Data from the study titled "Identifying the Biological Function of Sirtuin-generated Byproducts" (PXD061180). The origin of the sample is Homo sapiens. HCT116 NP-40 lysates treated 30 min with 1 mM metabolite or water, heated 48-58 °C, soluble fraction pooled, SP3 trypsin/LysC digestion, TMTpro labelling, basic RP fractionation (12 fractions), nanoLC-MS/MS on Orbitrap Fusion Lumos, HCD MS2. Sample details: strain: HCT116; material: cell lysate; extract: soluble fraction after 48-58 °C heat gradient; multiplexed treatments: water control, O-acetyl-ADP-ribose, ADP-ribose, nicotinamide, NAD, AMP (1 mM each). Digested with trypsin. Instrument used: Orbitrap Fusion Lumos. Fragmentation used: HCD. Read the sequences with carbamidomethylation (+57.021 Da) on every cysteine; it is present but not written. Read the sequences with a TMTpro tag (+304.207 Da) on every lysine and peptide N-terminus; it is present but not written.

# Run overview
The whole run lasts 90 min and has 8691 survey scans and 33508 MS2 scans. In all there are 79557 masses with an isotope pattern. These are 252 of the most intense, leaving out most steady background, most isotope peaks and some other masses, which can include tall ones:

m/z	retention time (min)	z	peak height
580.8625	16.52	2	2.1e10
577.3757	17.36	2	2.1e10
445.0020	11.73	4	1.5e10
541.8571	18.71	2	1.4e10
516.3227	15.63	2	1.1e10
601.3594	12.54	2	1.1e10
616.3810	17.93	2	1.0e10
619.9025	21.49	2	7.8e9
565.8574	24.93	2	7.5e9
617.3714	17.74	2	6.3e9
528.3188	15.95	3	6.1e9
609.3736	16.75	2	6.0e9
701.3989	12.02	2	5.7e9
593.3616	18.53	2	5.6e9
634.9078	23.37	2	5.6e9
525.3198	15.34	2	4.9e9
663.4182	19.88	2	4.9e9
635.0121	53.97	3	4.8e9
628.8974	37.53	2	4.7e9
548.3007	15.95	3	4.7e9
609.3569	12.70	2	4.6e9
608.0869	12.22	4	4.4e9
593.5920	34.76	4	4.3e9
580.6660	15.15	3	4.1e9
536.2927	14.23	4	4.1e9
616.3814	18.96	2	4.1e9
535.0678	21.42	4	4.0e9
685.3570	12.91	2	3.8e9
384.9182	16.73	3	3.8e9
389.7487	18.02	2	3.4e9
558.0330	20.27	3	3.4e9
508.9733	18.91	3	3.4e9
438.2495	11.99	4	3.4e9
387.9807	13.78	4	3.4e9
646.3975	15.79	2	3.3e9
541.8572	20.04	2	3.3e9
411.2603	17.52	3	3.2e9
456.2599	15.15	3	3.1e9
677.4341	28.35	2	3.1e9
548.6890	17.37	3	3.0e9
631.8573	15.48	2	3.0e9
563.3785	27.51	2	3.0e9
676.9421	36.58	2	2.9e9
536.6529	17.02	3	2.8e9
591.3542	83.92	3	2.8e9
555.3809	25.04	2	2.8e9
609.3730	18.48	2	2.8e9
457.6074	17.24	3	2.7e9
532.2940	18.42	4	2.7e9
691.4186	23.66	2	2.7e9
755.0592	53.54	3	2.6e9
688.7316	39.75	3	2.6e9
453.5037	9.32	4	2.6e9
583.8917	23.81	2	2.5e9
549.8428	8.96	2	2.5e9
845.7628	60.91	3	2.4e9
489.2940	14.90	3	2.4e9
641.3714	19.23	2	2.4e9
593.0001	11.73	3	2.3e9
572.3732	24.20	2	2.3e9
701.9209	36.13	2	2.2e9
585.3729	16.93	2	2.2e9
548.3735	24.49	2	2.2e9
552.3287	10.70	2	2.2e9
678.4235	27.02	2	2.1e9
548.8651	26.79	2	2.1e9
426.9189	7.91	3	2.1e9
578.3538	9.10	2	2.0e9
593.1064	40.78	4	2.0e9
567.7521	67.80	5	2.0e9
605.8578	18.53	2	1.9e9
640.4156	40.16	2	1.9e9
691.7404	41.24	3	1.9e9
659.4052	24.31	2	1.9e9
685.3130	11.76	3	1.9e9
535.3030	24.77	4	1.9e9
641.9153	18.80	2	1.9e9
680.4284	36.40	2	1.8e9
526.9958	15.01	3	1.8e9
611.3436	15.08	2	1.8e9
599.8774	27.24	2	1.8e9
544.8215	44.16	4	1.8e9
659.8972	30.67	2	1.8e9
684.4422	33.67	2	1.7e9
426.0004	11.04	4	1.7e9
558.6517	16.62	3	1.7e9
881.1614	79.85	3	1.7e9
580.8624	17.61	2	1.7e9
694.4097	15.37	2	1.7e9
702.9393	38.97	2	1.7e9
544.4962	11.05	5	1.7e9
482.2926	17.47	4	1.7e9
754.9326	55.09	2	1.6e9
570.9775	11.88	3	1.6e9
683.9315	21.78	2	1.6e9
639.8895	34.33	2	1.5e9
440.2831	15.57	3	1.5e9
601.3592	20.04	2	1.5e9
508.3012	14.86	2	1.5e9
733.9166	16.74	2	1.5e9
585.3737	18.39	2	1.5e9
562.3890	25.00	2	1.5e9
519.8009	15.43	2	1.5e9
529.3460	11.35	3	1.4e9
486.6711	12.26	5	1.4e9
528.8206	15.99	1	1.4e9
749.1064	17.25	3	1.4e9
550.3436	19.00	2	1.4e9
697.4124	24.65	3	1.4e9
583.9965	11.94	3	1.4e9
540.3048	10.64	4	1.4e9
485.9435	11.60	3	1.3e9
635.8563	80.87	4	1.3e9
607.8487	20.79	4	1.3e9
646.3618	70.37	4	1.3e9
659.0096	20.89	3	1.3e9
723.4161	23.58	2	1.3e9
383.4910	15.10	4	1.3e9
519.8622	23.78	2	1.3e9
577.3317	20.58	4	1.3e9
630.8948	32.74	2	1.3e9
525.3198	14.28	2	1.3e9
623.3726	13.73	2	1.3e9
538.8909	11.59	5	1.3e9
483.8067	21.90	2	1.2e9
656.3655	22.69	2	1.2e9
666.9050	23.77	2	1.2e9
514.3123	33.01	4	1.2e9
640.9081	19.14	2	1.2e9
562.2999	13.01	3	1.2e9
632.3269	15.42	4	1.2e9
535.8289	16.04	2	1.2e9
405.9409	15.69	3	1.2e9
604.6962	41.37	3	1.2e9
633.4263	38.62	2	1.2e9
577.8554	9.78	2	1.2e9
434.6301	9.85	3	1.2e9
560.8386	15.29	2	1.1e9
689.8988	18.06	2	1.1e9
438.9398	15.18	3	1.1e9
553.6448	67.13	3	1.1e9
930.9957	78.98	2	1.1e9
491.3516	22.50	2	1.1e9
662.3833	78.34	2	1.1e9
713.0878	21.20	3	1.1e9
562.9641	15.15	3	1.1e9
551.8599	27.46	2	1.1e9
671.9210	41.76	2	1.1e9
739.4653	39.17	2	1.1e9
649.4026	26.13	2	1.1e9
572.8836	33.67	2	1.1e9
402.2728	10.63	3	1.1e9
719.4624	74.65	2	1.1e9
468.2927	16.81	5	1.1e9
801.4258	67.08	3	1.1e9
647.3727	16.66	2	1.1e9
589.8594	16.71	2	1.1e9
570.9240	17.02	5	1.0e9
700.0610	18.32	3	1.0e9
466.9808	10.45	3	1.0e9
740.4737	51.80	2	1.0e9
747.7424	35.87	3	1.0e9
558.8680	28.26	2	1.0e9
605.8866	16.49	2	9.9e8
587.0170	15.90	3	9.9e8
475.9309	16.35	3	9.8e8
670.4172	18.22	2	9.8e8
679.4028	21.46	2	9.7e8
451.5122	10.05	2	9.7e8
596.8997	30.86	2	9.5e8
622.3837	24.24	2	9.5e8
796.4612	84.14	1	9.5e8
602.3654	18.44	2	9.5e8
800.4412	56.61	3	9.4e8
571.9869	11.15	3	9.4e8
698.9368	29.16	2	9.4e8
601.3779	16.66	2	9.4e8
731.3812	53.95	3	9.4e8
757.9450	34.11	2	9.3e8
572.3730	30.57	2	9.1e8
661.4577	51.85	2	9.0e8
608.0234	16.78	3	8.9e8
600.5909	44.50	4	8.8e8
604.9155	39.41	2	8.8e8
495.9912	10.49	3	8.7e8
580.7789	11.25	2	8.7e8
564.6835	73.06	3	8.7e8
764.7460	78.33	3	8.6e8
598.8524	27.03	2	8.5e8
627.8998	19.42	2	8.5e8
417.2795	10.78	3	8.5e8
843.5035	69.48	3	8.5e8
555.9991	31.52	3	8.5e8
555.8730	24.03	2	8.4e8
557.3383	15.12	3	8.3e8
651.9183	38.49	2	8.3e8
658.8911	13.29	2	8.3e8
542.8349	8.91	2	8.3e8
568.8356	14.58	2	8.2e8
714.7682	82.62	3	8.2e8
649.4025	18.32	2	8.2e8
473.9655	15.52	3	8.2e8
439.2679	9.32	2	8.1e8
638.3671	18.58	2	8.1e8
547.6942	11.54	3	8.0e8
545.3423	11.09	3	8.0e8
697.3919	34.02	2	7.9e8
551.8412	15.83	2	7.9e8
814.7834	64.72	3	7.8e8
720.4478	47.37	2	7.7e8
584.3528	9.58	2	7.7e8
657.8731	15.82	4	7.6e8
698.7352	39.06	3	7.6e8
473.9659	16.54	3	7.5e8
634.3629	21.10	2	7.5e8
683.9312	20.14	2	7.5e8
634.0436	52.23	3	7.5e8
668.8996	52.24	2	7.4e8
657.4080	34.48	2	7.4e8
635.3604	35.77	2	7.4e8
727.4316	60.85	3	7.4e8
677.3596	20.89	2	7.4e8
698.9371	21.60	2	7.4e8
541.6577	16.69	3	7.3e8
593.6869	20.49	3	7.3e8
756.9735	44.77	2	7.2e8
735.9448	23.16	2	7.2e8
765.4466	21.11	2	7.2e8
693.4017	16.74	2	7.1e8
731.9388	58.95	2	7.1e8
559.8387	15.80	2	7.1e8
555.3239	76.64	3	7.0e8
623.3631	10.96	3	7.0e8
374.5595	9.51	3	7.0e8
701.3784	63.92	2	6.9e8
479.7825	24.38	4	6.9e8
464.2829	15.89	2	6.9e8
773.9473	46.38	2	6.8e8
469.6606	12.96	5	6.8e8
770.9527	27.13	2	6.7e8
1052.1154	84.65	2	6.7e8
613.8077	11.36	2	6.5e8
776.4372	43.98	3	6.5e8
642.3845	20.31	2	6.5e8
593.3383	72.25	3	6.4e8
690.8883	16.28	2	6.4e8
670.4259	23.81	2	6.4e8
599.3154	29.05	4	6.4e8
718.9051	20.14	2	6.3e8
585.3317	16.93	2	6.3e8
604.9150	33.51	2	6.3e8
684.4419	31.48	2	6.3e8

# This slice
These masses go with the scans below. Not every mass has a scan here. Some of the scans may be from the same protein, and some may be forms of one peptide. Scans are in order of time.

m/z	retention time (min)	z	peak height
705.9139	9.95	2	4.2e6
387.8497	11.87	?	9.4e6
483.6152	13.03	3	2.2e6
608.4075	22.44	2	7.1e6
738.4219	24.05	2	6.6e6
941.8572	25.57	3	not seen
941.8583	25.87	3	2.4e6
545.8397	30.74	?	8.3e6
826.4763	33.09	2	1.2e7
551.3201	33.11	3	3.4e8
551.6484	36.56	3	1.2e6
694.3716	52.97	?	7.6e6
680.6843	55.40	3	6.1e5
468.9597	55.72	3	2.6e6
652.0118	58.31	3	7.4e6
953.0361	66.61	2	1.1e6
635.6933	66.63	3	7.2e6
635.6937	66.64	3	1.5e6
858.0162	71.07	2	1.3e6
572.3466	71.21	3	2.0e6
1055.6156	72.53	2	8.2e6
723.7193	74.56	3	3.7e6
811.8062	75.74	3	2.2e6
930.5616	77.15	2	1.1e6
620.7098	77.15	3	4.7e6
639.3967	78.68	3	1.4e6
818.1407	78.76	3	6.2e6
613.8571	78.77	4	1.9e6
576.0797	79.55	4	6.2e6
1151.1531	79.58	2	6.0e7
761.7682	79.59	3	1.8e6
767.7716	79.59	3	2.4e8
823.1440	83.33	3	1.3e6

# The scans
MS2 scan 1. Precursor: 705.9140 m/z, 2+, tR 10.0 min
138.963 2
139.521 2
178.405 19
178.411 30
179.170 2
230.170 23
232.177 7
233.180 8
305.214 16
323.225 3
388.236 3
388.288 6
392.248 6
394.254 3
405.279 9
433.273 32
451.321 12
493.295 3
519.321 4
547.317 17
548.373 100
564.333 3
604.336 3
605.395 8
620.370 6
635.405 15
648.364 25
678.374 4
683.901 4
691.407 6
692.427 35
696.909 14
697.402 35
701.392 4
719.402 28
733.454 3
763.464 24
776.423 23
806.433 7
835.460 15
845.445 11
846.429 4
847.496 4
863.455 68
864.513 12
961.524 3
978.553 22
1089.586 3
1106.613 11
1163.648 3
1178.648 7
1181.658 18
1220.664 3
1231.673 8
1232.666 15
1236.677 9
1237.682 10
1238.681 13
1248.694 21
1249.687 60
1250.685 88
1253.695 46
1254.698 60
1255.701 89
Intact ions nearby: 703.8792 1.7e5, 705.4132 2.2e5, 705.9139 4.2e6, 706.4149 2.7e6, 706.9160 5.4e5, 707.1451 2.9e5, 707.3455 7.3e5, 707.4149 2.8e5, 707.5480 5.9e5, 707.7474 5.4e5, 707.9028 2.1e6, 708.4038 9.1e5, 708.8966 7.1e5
Fragment annotation: y1 +K 451.321, y2 +P 548.373, y3 +S 635.405, y4 +G 692.427, y5 +A 763.464, y6 +T 864.513, y7 +N 978.553, b1 +Q 433.273, b2 +N 547.317, b3 +T 648.364, b4 +A 719.402, b5 +G 776.423, b6 +S 863.455, y7-17 961.524, b4-18 701.392, b6-18 845.445, b6-17 846.429, a1 405.279, a2 519.321, a3 620.370, a4 691.407, a6 835.460, precursor-18^2 696.909, precursor-17^2 697.402, tag ion 305.214
Candidates, best first: {"QNTAGSPK": "99%"}

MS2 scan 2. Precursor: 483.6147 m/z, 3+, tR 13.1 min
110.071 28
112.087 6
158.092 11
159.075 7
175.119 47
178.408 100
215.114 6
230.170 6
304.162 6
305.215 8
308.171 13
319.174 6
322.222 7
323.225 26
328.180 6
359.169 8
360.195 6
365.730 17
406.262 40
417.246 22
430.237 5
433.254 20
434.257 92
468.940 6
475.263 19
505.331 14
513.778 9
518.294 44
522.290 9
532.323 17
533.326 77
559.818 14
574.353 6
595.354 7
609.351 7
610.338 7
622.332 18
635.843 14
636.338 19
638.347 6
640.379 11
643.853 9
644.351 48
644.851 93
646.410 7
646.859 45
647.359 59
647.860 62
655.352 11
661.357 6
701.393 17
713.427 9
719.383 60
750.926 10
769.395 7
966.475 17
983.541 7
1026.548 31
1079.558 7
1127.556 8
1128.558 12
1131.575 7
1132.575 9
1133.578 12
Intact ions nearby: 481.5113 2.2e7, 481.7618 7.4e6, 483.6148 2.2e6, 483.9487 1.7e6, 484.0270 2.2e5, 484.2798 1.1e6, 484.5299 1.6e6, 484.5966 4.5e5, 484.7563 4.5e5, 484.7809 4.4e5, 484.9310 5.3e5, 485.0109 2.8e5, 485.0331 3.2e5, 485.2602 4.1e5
Fragment annotation: y1 +R 175.119, y5 475.263, y6 +F 622.332, y7 +P 719.383, y7^2 360.195, y10^2 +PAR 522.290, b1 +T 406.262, b3 +PA 574.353, b4^2 +R 365.730, b8^2 559.818, b9^2 +V 609.351, y1-17 158.092, y2-17 215.114, y10-17 1026.548, y10-17^2 513.778, b4-17 713.427, imm R-17 112.087, tag ion 305.215
Candidates, best first: {"TPARPFGSVGR": "99%"}

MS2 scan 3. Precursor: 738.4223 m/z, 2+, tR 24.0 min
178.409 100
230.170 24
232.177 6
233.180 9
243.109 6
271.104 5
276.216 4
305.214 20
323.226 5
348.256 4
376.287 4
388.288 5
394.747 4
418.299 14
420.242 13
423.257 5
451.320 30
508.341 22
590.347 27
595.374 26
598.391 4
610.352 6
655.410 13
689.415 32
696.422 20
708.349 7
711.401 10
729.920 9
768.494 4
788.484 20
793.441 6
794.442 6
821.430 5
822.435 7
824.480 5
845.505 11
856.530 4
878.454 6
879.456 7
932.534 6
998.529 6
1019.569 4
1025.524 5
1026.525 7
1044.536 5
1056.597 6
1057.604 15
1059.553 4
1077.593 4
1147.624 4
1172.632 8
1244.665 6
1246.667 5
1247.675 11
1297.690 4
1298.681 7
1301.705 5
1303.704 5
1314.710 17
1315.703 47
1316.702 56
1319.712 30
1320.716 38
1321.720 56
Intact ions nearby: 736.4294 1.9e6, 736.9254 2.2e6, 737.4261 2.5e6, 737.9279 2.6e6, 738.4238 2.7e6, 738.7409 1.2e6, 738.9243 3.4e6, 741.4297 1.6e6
Fragment annotation: y1 +K 451.320, y2 +F 598.391, y3 +G 655.410, y4 +L 768.494, y8 1056.597, b1 +D 420.242, b5 708.349, b6 +L 821.430, b7 +G 878.454, b8 +F 1025.524, a6 793.441, tag ion 305.214, a6 iso1 794.442, b7 iso1 879.456
Candidates, best first: {"DGGSSLGFK": "90%"}

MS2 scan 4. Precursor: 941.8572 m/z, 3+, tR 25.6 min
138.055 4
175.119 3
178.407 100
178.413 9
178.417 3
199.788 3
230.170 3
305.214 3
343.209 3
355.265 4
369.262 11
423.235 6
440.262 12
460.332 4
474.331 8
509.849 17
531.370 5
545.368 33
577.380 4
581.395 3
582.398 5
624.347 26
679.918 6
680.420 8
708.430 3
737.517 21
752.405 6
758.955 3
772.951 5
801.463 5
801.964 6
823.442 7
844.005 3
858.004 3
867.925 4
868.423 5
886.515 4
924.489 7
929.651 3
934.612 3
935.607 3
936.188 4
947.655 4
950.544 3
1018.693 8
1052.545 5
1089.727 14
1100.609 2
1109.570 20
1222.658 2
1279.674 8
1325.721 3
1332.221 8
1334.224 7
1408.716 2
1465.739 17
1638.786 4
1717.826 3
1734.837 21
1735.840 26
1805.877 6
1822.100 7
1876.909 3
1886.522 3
Fragment annotation: y1 +R 175.119, y3 +PA 343.209, y4 +P 440.262, y6 +PS 624.347, y7 +Q 752.405, y8 +A 823.442, y9 +T 924.489, y10 +Q 1052.545, y11 +G 1109.570, y12 +L 1222.658, y13 +G 1279.674, y14 +E 1408.716, y15 +G 1465.739, y18 +PGD 1734.837, y18^2 867.925, y19 +A 1805.877, y20 +A 1876.909, b1 +K 737.517, b1^2 369.262, b3 +PL 947.655, b3^2 474.331, b4 +A 1018.693, b4^2 509.849, b5 +A 1089.727, b5^2 545.368, b8^2 +PGD 679.918, b9^2 +G 708.430, b10^2 +E 772.951, b11^2 +G 801.463, b12^2 +L 858.004, b13^2 +G 886.515, b14^2 +Q 950.544, b17^2 +TAQ 1100.609, y4-17 423.235, y18-17 1717.826, b3-18 929.651, precursor-17^3 936.188, tag ion 305.214, b8^2 iso1 680.420, b11^2 iso1 801.964, y18^2 iso1 868.423, y18 iso1 1735.840
Candidates, best first: {"KPLAAPGDGEGLGQTAQPSPPAR": "99%"}

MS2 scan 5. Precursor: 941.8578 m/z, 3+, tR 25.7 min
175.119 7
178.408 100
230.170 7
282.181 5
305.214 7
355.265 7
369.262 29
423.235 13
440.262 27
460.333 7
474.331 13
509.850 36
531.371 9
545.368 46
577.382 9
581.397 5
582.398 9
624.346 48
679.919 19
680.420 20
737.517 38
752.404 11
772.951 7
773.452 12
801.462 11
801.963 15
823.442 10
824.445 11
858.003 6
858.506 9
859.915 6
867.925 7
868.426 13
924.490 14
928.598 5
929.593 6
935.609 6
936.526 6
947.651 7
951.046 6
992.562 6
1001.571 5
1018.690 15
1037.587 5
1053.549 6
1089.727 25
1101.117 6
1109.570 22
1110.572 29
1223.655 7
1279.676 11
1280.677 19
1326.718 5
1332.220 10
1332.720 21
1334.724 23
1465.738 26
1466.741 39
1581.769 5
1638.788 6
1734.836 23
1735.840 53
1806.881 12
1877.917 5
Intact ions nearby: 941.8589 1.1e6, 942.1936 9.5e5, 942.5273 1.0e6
Same precursor as scan 4 and at about the same time. The peaks in common include that scan's y7, y8, y9, y11, y13, y15, y18 and y18^2.
Fragment annotation: y1 +R 175.119, y4 +PPA 440.262, y6 +PS 624.346, y7 +Q 752.404, y8 +A 823.442, y9 +T 924.490, y11 +GQ 1109.570, y13 +GL 1279.676, y15 +GE 1465.738, y18 +PGD 1734.836, y18^2 867.925, b1 +K 737.517, b1^2 369.262, b3 +PL 947.651, b3^2 474.331, b4 +A 1018.690, b4^2 509.850, b5 +A 1089.727, b5^2 545.368, b8^2 +PGD 679.919, b10^2 +GE 772.951, b11^2 +G 801.462, b12^2 +L 858.003, y4-17 423.235, b15-17^2 992.562, PLA internal 282.181, tag ion 305.214, b8^2 iso1 680.420, b10^2 iso1 773.452, b11^2 iso1 801.963, b12^2 iso1 858.506, y18^2 iso1 868.426, y11 iso1 1110.572, y15 iso1 1466.741
Candidates, best first: {"KPLAAPGDGEGLGQTAQPSPPAR": "99%"}

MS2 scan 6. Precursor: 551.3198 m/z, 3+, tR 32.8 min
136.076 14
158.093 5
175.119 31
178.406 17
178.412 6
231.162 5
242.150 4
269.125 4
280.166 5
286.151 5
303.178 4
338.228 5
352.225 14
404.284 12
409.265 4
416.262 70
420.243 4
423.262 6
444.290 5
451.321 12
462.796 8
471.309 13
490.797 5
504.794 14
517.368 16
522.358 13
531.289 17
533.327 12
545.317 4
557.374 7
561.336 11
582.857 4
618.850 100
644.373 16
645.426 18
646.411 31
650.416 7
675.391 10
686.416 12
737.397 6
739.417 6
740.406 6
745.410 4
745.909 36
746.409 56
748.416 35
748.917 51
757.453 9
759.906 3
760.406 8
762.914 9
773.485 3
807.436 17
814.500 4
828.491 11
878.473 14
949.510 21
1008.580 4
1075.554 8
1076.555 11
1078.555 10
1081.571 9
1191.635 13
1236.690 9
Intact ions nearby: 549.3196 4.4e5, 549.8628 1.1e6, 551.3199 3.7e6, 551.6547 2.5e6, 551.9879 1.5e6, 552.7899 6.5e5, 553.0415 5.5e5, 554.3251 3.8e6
Fragment annotation: y1 +R 175.119, y2 +Q 303.178, y3 +L 416.262, y4 +D 531.289, y5 +L 644.373, y6 +Y 807.436, y7 +A 878.473, y8 +A 949.510, y9 +E 1078.555, y10 +L 1191.635, b1^2 +R 231.162, b3^2 +LE 352.225, b5^2 +AA 423.262, b6 +Y 1008.580, b6^2 504.794, b7^2 +L 561.336, b8 +D 1236.690, b8^2 618.850, b9^2 +L 675.391, b10^2 +Q 739.417, y1-17 158.093, y2-17 286.151, b2-17 557.374, b3-17 686.416, b4-17 757.453, b5-17 828.491, precursor-18^3 545.317, LQ internal 242.150, imm Y 136.076
Candidates, best first: {"RLEAAYLDLQR": "99%"}

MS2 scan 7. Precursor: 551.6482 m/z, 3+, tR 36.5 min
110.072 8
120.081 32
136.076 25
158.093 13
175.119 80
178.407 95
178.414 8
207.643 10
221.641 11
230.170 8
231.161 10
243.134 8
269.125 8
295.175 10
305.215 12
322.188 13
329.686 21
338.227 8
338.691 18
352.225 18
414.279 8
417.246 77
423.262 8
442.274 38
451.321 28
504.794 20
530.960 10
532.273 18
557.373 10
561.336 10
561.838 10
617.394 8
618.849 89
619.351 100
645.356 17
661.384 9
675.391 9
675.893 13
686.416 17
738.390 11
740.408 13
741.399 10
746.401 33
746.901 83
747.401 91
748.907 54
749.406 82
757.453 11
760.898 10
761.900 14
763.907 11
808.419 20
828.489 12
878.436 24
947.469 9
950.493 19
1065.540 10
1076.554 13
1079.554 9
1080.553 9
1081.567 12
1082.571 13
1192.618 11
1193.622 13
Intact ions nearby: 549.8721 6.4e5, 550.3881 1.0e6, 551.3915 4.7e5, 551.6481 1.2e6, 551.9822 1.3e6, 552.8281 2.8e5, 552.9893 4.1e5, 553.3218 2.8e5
Relative to scan 6, this peptide measures about 0.99 Da heavier. The peaks in common include that scan's b1^2, b3^2, b5^2, b6^2, b7^2, b8^2, b9^2 and y1. Shifted by that mass: that scan's y3 to 417.246, y4 to 532.273, y5 to 645.356, y6 to 808.419, y8 to 950.493.
Fragment annotation: y1 +R 175.119, y3 +LQ(deam) 417.246, y4 +D 532.273, y5 +L 645.356, y6 +Y 808.419, y8 +AA 950.493, y10 +LE 1192.618, b1^2 +R 231.161, b3^2 +LE 352.225, b5^2 +AA 423.262, b6^2 +Y 504.794, b7^2 +L 561.336, b8^2 +D 618.849, b9^2 +L 675.391, y1-17 158.093, b2-17 557.373, b3-17 686.416, b4-17 757.453, b5-17 828.489, imm Y 136.076, tag ion 305.215, b7^2 iso1 561.838, b8^2 iso1 619.351, b9^2 iso1 675.893, y10 iso1 1193.622
Candidates, best first: {"RLEAAYLDLQ(deam)R": "99%"}

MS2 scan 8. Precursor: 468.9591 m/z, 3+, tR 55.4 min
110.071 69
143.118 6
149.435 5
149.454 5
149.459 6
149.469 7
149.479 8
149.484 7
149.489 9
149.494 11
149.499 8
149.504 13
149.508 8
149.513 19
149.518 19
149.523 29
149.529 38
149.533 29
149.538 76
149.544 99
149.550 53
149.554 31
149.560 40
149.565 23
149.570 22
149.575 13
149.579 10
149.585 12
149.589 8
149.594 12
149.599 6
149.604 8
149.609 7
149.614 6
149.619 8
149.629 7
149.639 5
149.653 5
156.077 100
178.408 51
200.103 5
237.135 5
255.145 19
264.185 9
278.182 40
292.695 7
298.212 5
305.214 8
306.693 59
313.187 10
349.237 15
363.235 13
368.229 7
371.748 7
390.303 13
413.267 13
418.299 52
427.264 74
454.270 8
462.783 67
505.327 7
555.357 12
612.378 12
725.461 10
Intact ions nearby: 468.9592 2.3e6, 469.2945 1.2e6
Fragment annotation: y1 +H 156.077, y2 +V 255.145, y3 +L 368.229, b1 +L 418.299, b2 +H 555.357, b2^2 278.182, b3 +G 612.378, b3^2 306.693, b4 +L 725.461, b4^2 363.235, b5^2 +Q 427.264, b6^2 +A 462.783, y2-18 237.135, b6-17^2 454.270, a1 390.303, QA internal 200.103, AIL internal 298.212, LQA internal 313.187, imm H 110.071, tag ion 305.214
Candidates, best first: {"LHGLQAILVH": "99%"}

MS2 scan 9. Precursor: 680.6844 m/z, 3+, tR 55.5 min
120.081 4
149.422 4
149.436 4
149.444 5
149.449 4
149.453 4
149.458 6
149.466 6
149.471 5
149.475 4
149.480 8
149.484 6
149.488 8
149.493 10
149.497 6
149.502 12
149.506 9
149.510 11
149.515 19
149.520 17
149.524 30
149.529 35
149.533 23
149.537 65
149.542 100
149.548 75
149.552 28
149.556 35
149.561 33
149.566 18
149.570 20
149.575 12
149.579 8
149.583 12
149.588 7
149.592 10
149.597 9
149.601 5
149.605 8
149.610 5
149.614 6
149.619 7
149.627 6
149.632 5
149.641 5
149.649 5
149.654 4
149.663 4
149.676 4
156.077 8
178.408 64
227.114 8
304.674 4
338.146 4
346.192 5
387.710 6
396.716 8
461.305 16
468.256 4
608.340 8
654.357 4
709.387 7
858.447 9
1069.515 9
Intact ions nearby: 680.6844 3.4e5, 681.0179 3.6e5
Fragment annotation: y1 +H 156.077, y2 +A 227.114, y4 +IQ 468.256, y6 +SV 654.357, y8 +GF 858.447, b2 +GV 461.305, b3 +M(ox) 608.340, b4 +T 709.387, b8 1069.515, y3-17 338.146, imm F 120.081
Candidates, best first: {"GVM(ox)TTGSDIGFSVIQAH": "90%"}

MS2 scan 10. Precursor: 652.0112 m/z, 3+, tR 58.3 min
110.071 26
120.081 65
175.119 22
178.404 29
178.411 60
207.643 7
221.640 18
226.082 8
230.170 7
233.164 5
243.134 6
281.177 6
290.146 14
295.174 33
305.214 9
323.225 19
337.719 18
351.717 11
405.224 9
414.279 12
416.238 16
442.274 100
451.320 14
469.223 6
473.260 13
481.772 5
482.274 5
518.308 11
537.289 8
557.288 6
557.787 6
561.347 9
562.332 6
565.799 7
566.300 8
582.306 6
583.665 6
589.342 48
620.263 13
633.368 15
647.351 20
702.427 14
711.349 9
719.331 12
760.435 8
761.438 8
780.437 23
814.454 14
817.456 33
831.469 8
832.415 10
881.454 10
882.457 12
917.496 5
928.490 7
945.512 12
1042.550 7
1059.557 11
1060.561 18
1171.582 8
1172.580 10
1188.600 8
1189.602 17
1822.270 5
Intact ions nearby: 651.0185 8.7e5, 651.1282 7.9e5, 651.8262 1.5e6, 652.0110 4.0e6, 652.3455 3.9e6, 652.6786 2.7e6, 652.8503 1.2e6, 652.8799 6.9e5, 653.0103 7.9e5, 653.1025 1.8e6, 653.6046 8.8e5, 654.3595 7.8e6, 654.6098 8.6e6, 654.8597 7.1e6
Fragment annotation: y1 +R 175.119, y3 +FM(ox) 469.223, y4 +L 582.306, y5 +E 711.349, y7 +GL 881.454, b1 +H 442.274, b1^2 221.640, b2 +F 589.342, b2^2 295.174, b3 +I 702.427, b3^2 351.717, b4 +E 831.469, b4^2 416.238, b5 +N 945.512, b5^2 473.260, b6^2 +Q 537.289, b7^2 +G 565.799, y3-64 405.224, y4-64 518.308, y5-64 647.351, y6-64 760.435, y7-64 817.456, y9-64 1059.557, y10-64 1188.600, b5-17 928.490, b7-17^2 557.288, a1 414.279, a2 561.347, IE internal 243.134, imm H 110.071, imm F 120.081, tag ion 305.214, b7-17^2 iso1 557.787, b7^2 iso1 566.300, y7 iso1 882.457
Candidates, best first: {"HFIENQGLELFM(ox)R": "99%"}

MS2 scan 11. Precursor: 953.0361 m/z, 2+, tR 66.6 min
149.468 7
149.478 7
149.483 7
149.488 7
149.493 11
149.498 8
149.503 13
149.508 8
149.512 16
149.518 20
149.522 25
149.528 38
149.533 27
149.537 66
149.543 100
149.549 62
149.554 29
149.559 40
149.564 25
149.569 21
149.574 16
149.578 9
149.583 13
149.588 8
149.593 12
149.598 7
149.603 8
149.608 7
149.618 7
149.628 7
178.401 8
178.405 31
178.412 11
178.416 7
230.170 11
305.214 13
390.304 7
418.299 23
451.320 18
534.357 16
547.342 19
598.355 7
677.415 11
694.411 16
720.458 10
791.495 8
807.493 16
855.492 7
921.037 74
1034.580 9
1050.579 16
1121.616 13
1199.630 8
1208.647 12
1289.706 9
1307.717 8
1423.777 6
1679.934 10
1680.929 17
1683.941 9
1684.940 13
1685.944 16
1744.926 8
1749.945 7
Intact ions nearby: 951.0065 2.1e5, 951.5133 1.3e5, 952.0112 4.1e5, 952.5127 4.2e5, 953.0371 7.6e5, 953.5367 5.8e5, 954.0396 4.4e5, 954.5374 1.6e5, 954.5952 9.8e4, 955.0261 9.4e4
Fragment annotation: y1 +K 451.320, y2 +M(ox) 598.355, y5 +ASV 855.492, b1 +I 418.299, b2 +E 547.342, b3 +F 694.411, b4 +L 807.493, b6 +NE 1050.579, b7 +A 1121.616, b8 +S 1208.647, b9 +V 1307.717, y2-64 534.357, y4-64 720.458, y5-64 791.495, y7-64 1034.580, y10-64 1423.777, b9-18 1289.706, a1 390.304, precursor-64^2 921.037, tag ion 305.214
Candidates, best first: {"IEFLNEASVM(ox)K": "99%"}

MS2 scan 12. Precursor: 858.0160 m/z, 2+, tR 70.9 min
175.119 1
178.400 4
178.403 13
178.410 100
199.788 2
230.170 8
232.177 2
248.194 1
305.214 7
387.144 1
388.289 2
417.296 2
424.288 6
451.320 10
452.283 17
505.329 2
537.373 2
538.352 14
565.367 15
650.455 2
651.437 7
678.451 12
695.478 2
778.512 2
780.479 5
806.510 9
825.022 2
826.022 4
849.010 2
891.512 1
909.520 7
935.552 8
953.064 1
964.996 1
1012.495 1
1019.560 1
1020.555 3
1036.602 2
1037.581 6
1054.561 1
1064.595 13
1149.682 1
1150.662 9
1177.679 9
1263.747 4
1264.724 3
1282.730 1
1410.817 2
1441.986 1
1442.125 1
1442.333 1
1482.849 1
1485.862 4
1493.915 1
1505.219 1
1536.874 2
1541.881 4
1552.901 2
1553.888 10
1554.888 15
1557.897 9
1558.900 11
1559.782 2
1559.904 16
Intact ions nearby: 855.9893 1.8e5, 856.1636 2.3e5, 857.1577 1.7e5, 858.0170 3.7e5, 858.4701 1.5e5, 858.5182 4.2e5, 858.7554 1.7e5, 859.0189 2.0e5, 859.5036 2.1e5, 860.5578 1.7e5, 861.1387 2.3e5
Fragment annotation: y1 +K 451.320, y2 +S 538.352, y3 +I 651.437, y4 +E 780.479, y5 +E 909.520, y6 +Q 1037.581, y7 +L 1150.662, y8 +L 1263.747, b1 +F 452.283, b2 +L 565.367, b3 +L 678.451, b4 +Q 806.510, b5 +E 935.552, b6 +E 1064.595, b7 +I 1177.679, y5-18 891.512, y6-18 1019.560, y6-17 1020.555, a1 424.288, a2 537.373, a3 650.455, a4 778.512, a6 1036.602, a7 1149.682, precursor-18^2 849.010, tag ion 305.214
Candidates, best first: {"FLLQEEISK": "99%"}

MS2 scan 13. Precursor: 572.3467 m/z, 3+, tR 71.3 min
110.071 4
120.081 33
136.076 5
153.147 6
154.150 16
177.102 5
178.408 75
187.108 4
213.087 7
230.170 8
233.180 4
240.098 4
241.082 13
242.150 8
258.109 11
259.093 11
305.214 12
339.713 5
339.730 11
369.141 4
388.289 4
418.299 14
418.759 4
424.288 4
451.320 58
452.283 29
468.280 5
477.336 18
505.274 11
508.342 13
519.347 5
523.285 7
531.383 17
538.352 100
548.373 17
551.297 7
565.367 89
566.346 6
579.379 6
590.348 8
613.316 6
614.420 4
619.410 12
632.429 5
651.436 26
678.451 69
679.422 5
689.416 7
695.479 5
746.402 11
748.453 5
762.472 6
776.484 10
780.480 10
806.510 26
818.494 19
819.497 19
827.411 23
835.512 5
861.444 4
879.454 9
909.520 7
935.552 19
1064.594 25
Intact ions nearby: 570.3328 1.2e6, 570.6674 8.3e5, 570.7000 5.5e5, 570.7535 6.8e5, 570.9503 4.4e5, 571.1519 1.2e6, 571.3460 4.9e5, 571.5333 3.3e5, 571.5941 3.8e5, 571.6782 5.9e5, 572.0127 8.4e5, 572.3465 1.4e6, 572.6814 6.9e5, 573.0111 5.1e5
Same neutral mass as scan 12, in a different charge state and at about the same time. Shared peaks include that scan's b4, b5, b6, y1, y2, y3, y4 and y5.
Fragment annotation: y1 +K 451.320, y2 +S 538.352, y3 +I 651.436, y4 +E 780.480, y5 +E 909.520, b1 +F 452.283, b2 +L 565.367, b3 +L 678.451, b4 +Q 806.510, b5 +E 935.552, b6 +E 1064.594, y4-18 762.472, a1 424.288, precursor-18^3 566.346, QE-18 internal 240.098, EE-18 internal 241.082, LQ internal 242.150, QE internal 258.109, EE internal 259.093, imm F 120.081, tag ion 305.214
Candidates, best first: {"FLLQEEISK": "99%"}

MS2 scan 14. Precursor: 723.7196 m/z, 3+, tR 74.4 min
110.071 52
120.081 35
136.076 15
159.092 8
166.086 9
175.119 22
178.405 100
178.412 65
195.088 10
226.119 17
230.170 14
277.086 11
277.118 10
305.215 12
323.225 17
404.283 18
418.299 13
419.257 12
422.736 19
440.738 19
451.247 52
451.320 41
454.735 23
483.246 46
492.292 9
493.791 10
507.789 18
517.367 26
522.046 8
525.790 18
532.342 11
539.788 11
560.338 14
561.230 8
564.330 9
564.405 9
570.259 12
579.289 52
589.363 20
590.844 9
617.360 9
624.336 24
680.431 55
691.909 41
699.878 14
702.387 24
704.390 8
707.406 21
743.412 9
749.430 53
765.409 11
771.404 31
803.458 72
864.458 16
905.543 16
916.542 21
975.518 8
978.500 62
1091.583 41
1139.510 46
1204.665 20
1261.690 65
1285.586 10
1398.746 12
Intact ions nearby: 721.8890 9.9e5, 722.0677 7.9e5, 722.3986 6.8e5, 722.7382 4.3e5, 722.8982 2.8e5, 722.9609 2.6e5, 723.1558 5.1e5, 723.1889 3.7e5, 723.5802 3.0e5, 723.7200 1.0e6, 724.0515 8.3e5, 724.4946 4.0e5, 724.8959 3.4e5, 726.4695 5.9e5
Fragment annotation: y1 +R 175.119, y4 +GIF 492.292, y7 +GTV 749.430, y8 +D 864.458, y9 +N 978.500, y10 +L 1091.583, y11 +L 1204.665, y12 +G 1261.690, y13 +H 1398.746, y13^2 699.878, b3 +TM(ox)A 624.336, b4 +F 771.404, b5^2 +H 454.735, b6^2 +G 483.246, b7^2 +L 539.788, b3-64 560.338, b4-64 707.406, a4 743.412, precursor-64^3 702.387, imm H 110.071, imm F 120.081, tag ion 305.215
Candidates, best first: {"TM(ox)AFHGLLNDGTVGIFR": "99%"}

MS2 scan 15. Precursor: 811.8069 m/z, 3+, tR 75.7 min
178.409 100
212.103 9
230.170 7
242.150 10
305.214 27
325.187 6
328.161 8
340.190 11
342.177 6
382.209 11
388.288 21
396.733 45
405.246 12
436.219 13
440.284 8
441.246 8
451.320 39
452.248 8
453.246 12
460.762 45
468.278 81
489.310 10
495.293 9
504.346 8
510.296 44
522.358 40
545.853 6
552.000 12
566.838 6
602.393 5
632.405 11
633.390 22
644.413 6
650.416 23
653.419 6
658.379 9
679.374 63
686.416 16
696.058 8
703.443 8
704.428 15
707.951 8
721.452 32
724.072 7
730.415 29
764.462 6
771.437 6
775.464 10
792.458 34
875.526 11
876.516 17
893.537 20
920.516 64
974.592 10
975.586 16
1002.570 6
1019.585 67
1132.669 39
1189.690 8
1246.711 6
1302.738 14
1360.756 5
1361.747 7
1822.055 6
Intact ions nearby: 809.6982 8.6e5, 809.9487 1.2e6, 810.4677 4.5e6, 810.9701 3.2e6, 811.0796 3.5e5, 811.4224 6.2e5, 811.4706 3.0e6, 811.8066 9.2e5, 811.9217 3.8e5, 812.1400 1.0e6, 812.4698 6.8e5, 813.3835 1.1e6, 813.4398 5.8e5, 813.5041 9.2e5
Fragment annotation: y1 +K 451.320, y2 +A 522.358, y3 +Q 650.416, y4 +A 721.452, y6 +T(-h2o)A 875.526, y7 +V 974.592, b1 +Y 468.278, b3 +PN 679.374, b4 +L 792.458, b5 +Q 920.516, b6 +V 1019.585, b7 +I 1132.669, b8 +G 1189.690, b9 +G 1246.711, b10 +N 1360.756, y2-18 504.346, y3-18 632.405, y3-17 633.390, y4-18 703.443, y4-17 704.428, y5-17 775.464, a1 440.284, a4 764.462, PN internal 212.103, LQ internal 242.150, PNL internal 325.187, GGNV internal 328.161, IGGN internal 342.177, PNLQ internal 453.246, tag ion 305.214
Candidates, best first: {"YPNLQVIGGNVVT(-h2o)AAQAK": "45%"}

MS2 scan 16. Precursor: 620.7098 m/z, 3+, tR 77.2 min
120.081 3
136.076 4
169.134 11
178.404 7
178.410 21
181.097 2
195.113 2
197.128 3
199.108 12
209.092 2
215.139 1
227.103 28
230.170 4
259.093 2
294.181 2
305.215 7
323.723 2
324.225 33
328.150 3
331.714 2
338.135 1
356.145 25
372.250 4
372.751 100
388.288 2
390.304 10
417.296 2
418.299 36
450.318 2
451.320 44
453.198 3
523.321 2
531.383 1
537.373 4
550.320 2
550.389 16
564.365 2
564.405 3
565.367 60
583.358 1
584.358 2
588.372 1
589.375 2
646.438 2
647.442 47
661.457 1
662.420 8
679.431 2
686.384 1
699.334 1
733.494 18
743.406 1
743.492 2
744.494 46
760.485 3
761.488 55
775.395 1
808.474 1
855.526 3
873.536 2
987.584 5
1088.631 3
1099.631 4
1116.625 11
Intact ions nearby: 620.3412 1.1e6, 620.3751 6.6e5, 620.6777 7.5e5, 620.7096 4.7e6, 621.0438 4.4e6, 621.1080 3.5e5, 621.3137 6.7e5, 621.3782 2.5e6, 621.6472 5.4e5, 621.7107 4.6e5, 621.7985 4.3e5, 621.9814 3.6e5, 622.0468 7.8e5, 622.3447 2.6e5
Fragment annotation: y1 +K 451.320, y2 +V 550.389, y3 +P 647.442, y3^2 324.225, y4 +P 744.494, y4^2 372.751, y5 +E 873.536, y7 +PE 1099.631, y7^2 550.320, b1 +I 418.299, b2 +F 565.367, b3 +P 662.420, b4 +V 761.488, b6 +PE 987.584, b7 +E 1116.625, y5-18 855.526, a1 390.304, a2 537.373, a4 733.494, a7 1088.631, PV-28 internal 169.134, PP internal 195.113, PV internal 197.128, PE-28 internal 199.108, PE-18 internal 209.092, PE internal 227.103, EE internal 259.093, PVP internal 294.181, PEE-18 internal 338.135, PEE internal 356.145, PEEP internal 453.198, imm F 120.081, tag ion 305.215
Candidates, best first: {"IFPVPEEPPVK": "99%"}

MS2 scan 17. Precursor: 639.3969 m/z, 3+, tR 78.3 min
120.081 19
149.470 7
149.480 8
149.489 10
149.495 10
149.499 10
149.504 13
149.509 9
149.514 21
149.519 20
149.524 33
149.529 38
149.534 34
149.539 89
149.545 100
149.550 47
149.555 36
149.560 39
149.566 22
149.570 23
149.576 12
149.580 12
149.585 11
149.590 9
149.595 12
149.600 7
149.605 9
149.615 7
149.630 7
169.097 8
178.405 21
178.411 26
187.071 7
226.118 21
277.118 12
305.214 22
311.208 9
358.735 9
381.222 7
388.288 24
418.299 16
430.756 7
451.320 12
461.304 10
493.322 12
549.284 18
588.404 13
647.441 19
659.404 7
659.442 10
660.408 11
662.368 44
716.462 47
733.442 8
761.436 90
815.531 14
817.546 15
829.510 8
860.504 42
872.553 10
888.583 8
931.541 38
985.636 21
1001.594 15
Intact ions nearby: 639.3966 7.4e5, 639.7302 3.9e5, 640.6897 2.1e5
Fragment annotation: y1 +K 451.320, y3 +T(-h2o)L 647.441, y5 +GI 817.546, y6 +A 888.583, y7 +P 985.636, y7^2 493.322, b2 +ED 549.284, b3 +L 662.368, b4 +V 761.436, b5 +V 860.504, b6 +A 931.541, a4 733.442, PAG internal 226.118, tag ion 305.214
Candidates, best first: {"EDLVVAPAGIT(-h2o)LK": "85%"}

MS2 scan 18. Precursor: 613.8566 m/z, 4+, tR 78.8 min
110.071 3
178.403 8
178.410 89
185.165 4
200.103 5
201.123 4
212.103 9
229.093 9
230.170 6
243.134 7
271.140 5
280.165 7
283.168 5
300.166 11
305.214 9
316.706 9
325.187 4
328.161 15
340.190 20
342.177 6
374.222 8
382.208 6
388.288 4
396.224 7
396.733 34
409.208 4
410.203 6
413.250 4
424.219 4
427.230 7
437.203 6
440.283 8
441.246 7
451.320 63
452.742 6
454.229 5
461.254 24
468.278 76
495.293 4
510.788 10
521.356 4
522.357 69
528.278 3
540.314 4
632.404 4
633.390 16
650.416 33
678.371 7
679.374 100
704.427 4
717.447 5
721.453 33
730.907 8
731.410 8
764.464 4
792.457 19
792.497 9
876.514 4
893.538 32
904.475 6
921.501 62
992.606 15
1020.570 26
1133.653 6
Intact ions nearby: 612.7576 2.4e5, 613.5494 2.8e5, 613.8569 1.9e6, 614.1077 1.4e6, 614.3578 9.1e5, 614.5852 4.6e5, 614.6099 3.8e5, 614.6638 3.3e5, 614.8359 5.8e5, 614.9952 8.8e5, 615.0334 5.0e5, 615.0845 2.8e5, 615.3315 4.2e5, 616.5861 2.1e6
Fragment annotation: y1 +K 451.320, y2 +A 522.357, y3 +Q 650.416, y4 +A 721.453, y5 +A 792.497, y6 +T 893.538, y7 +V 992.606, b1 +Y 468.278, b3 +PN 679.374, b4 +L 792.457, b5 +Q(deam) 921.501, b6 +V 1020.570, b7 +I 1133.653, y3-18 632.404, y3-17 633.390, y4-17 704.427, y6-17 876.514, b5-17 904.475, a1 440.283, a4 764.464, AQ internal 200.103, VT internal 201.123, PN internal 212.103, GGN internal 229.093, LQ(deam) internal 243.134, GNV internal 271.140, PNL internal 325.187, GGNV internal 328.161, IGGN internal 342.177, PNLQ(deam) internal 454.229, tag ion 305.214
Candidates, best first: {"YPNLQ(deam)VIGGNVVTAAQAK": "99%"}

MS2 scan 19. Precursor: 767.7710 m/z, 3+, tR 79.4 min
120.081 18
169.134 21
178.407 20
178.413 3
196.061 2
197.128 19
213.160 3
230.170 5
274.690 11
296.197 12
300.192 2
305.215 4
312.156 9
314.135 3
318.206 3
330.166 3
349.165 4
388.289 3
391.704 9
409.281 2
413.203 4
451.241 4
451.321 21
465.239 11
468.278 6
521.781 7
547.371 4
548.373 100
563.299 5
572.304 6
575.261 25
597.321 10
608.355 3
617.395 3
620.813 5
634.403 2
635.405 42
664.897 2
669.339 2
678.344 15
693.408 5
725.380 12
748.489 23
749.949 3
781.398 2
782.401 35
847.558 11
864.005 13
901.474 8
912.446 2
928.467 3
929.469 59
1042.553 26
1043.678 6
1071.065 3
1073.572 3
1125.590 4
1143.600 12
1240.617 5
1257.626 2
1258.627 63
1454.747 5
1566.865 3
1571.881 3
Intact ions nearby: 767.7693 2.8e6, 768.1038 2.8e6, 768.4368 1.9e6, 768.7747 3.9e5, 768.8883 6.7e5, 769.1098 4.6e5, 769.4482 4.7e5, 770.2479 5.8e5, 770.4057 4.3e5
Fragment annotation: y1 +K 451.321, y2 +P 548.373, y2^2 274.690, y3 +S 635.405, y3^2 318.206, y4 +L 748.489, y5 +V 847.558, y7 +PV 1043.678, b1 +Y 468.278, b2 +E 597.321, b3 +Q 725.380, b4 +G 782.401, b5 +F 929.469, b6 +I 1042.553, b7 +T 1143.600, b8 +D 1258.627, b10 +PV 1454.747, y3-18 617.395, b5-17 912.446, b7-18 1125.590, b8-18 1240.617, a5 901.474, PV-28 internal 169.134, PV internal 197.128, VL internal 213.160, PVV internal 296.197, VLS internal 300.192, DPV internal 312.156, TDP internal 314.135, ITD internal 330.166, PVVL internal 409.281, TDPV internal 413.203, imm F 120.081, tag ion 305.215
Candidates, best first: {"YEQGFITDPVVLSPK": "99%"}

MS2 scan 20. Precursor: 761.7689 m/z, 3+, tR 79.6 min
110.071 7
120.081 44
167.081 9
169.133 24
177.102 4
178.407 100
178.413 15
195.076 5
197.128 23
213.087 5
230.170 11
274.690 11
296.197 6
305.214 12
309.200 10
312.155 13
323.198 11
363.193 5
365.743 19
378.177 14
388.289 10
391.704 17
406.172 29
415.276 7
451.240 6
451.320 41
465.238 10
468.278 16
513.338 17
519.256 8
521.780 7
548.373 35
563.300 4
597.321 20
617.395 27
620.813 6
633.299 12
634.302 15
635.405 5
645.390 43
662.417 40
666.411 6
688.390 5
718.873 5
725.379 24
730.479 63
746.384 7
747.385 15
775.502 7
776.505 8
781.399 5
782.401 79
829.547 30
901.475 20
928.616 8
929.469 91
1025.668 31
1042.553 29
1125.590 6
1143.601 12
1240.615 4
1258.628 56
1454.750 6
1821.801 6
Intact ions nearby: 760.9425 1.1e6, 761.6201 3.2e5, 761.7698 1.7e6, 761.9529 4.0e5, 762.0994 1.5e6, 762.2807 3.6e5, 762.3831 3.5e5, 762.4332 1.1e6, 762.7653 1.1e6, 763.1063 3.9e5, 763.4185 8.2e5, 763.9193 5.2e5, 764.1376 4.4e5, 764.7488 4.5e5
Against scan 19, this peptide measures about 18.01 Da lighter. Recurring here: scan 19's b5, b6, b7, b8, b10, y1, y2 and y2^2. Moved by the same mass, divided by the ion's charge: scan 19's y3 to 617.395, y3^2 to 309.200, y4 to 730.479, y5 to 829.547, y7 to 1025.668.
Fragment annotation: y1 +K 451.320, y2 +P 548.373, y2^2 274.690, y3 +S(-h2o) 617.395, y3^2 309.200, y4 +L 730.479, y4^2 365.743, y5 +V 829.547, y5^2 415.276, y6 +V 928.616, y7 +P 1025.668, y7^2 513.338, b1 +Y 468.278, b2 +E 597.321, b3 +Q 725.379, b4 +G 782.401, b5 +F 929.469, b6 +I 1042.553, b7 +T 1143.601, b8 +D 1258.628, b10 +PV 1454.750, b7-18 1125.590, b8-18 1240.615, a5 901.475, S(-h2o)P internal 167.081, PV-28 internal 169.133, PV internal 197.128, DP internal 213.087, PVV internal 296.197, DPV internal 312.155, imm F 120.081, tag ion 305.214
Candidates, best first: {"YEQGFITDPVVLS(-h2o)PK": "90%"}

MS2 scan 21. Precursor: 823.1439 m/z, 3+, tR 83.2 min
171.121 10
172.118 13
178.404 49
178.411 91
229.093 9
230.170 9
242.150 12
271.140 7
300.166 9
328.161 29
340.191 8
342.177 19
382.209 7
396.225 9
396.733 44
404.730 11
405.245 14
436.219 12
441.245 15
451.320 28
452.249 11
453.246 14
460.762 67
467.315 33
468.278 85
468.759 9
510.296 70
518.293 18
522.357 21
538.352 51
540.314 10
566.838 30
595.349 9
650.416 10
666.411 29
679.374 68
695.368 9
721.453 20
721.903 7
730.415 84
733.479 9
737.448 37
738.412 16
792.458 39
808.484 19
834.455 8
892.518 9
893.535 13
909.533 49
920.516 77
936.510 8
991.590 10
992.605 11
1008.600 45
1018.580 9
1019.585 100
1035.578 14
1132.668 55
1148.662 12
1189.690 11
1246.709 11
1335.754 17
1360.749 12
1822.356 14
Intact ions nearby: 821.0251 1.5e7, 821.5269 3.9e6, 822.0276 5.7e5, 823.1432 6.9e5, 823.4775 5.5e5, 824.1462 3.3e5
Fragment annotation: none
Candidates, best first: unassigned

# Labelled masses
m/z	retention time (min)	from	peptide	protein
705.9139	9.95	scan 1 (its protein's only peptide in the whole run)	QNTAGSPK	PARD3 (rests on one peptide)
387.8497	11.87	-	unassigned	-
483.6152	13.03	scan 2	TPARPFGSVGR	CEP170B
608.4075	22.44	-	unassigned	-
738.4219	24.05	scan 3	DGGSSLGFK	INSR
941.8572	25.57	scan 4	KPLAAPGDGEGLGQTAQPSPPAR	CEP170B
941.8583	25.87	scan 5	KPLAAPGDGEGLGQTAQPSPPAR	CEP170B
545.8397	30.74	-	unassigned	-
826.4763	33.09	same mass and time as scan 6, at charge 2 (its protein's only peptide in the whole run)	RLEAAYLDLQR	TBCA (rests on one peptide)
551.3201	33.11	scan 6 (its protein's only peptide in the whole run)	RLEAAYLDLQR	TBCA (rests on one peptide)
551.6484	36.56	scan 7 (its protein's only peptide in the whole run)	RLEAAYLDLQ(deam)R	TBCA (rests on one peptide)
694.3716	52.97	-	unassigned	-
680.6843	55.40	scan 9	GVM(ox)TTGSDIGFSVIQAH	NUP210
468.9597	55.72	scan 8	LHGLQAILVH	NUP210
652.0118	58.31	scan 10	HFIENQGLELFM(ox)R	ZYG11B
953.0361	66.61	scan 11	IEFLNEASVM(ox)K	INSR (or a close relative)
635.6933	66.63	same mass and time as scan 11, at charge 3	IEFLNEASVM(ox)K	INSR (or a close relative)
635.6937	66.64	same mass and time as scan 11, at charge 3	IEFLNEASVM(ox)K	INSR (or a close relative)
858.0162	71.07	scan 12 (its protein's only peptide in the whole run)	FLLQEEISK	CASP8 (rests on one peptide)
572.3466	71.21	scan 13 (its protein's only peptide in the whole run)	FLLQEEISK	CASP8 (rests on one peptide)
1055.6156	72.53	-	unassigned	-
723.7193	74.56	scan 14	TM(ox)AFHGLLNDGTVGIFR	ZYG11B
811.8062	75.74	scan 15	YPNLQVIGGNVVT(-h2o)AAQAK (only a guess)	IMPDH2, if the peptide is right
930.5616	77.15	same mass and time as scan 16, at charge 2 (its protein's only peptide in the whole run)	IFPVPEEPPVK	ZBED1 (rests on one peptide)
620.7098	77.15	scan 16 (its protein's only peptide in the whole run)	IFPVPEEPPVK	ZBED1 (rests on one peptide)
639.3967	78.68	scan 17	EDLVVAPAGIT(-h2o)LK	IMPDH2
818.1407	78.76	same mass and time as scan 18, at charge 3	YPNLQ(deam)VIGGNVVTAAQAK	IMPDH2
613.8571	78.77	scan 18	YPNLQ(deam)VIGGNVVTAAQAK	IMPDH2
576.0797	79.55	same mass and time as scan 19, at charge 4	YEQGFITDPVVLSPK	IMPDH2
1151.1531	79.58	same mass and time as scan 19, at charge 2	YEQGFITDPVVLSPK	IMPDH2
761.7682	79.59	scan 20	YEQGFITDPVVLS(-h2o)PK	IMPDH2
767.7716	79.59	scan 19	YEQGFITDPVVLSPK	IMPDH2
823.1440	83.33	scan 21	unassigned	-

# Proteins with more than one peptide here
- Scans 2, 4 and 5: 2 peptides of Centrosomal protein of 170 kDa protein B (CEP170B, Q9Y4F5). These scans cover residues 485-495 and 811-833 of its 1589 residues.
- Scans 3 and 11: 2 peptides of Insulin receptor (INSR, P06213). These scans cover residues 1069-1079 and 1344-1352 of its 1382 residues. 1 of the peptides could also come from a close relative.
- Scans 8 and 9: 2 peptides of Nuclear pore membrane glycoprotein 210 (NUP210, Q8TEM1). These scans cover residues 501-517 and 839-848 of its 1887 residues.
- Scans 10 and 14: 2 peptides of Protein zyg-11 homolog B (ZYG11B, Q9C0D3). These scans cover residues 61-77 and 534-546 of its 744 residues.
- Scans 17, 18, 19 and 20: 3 peptides of Inosine-5'-monophosphate dehydrogenase 2 (IMPDH2, P12268). These scans cover residues 110-124, 183-195 and 294-311 of its 514 residues. Scan 15 may belong here too.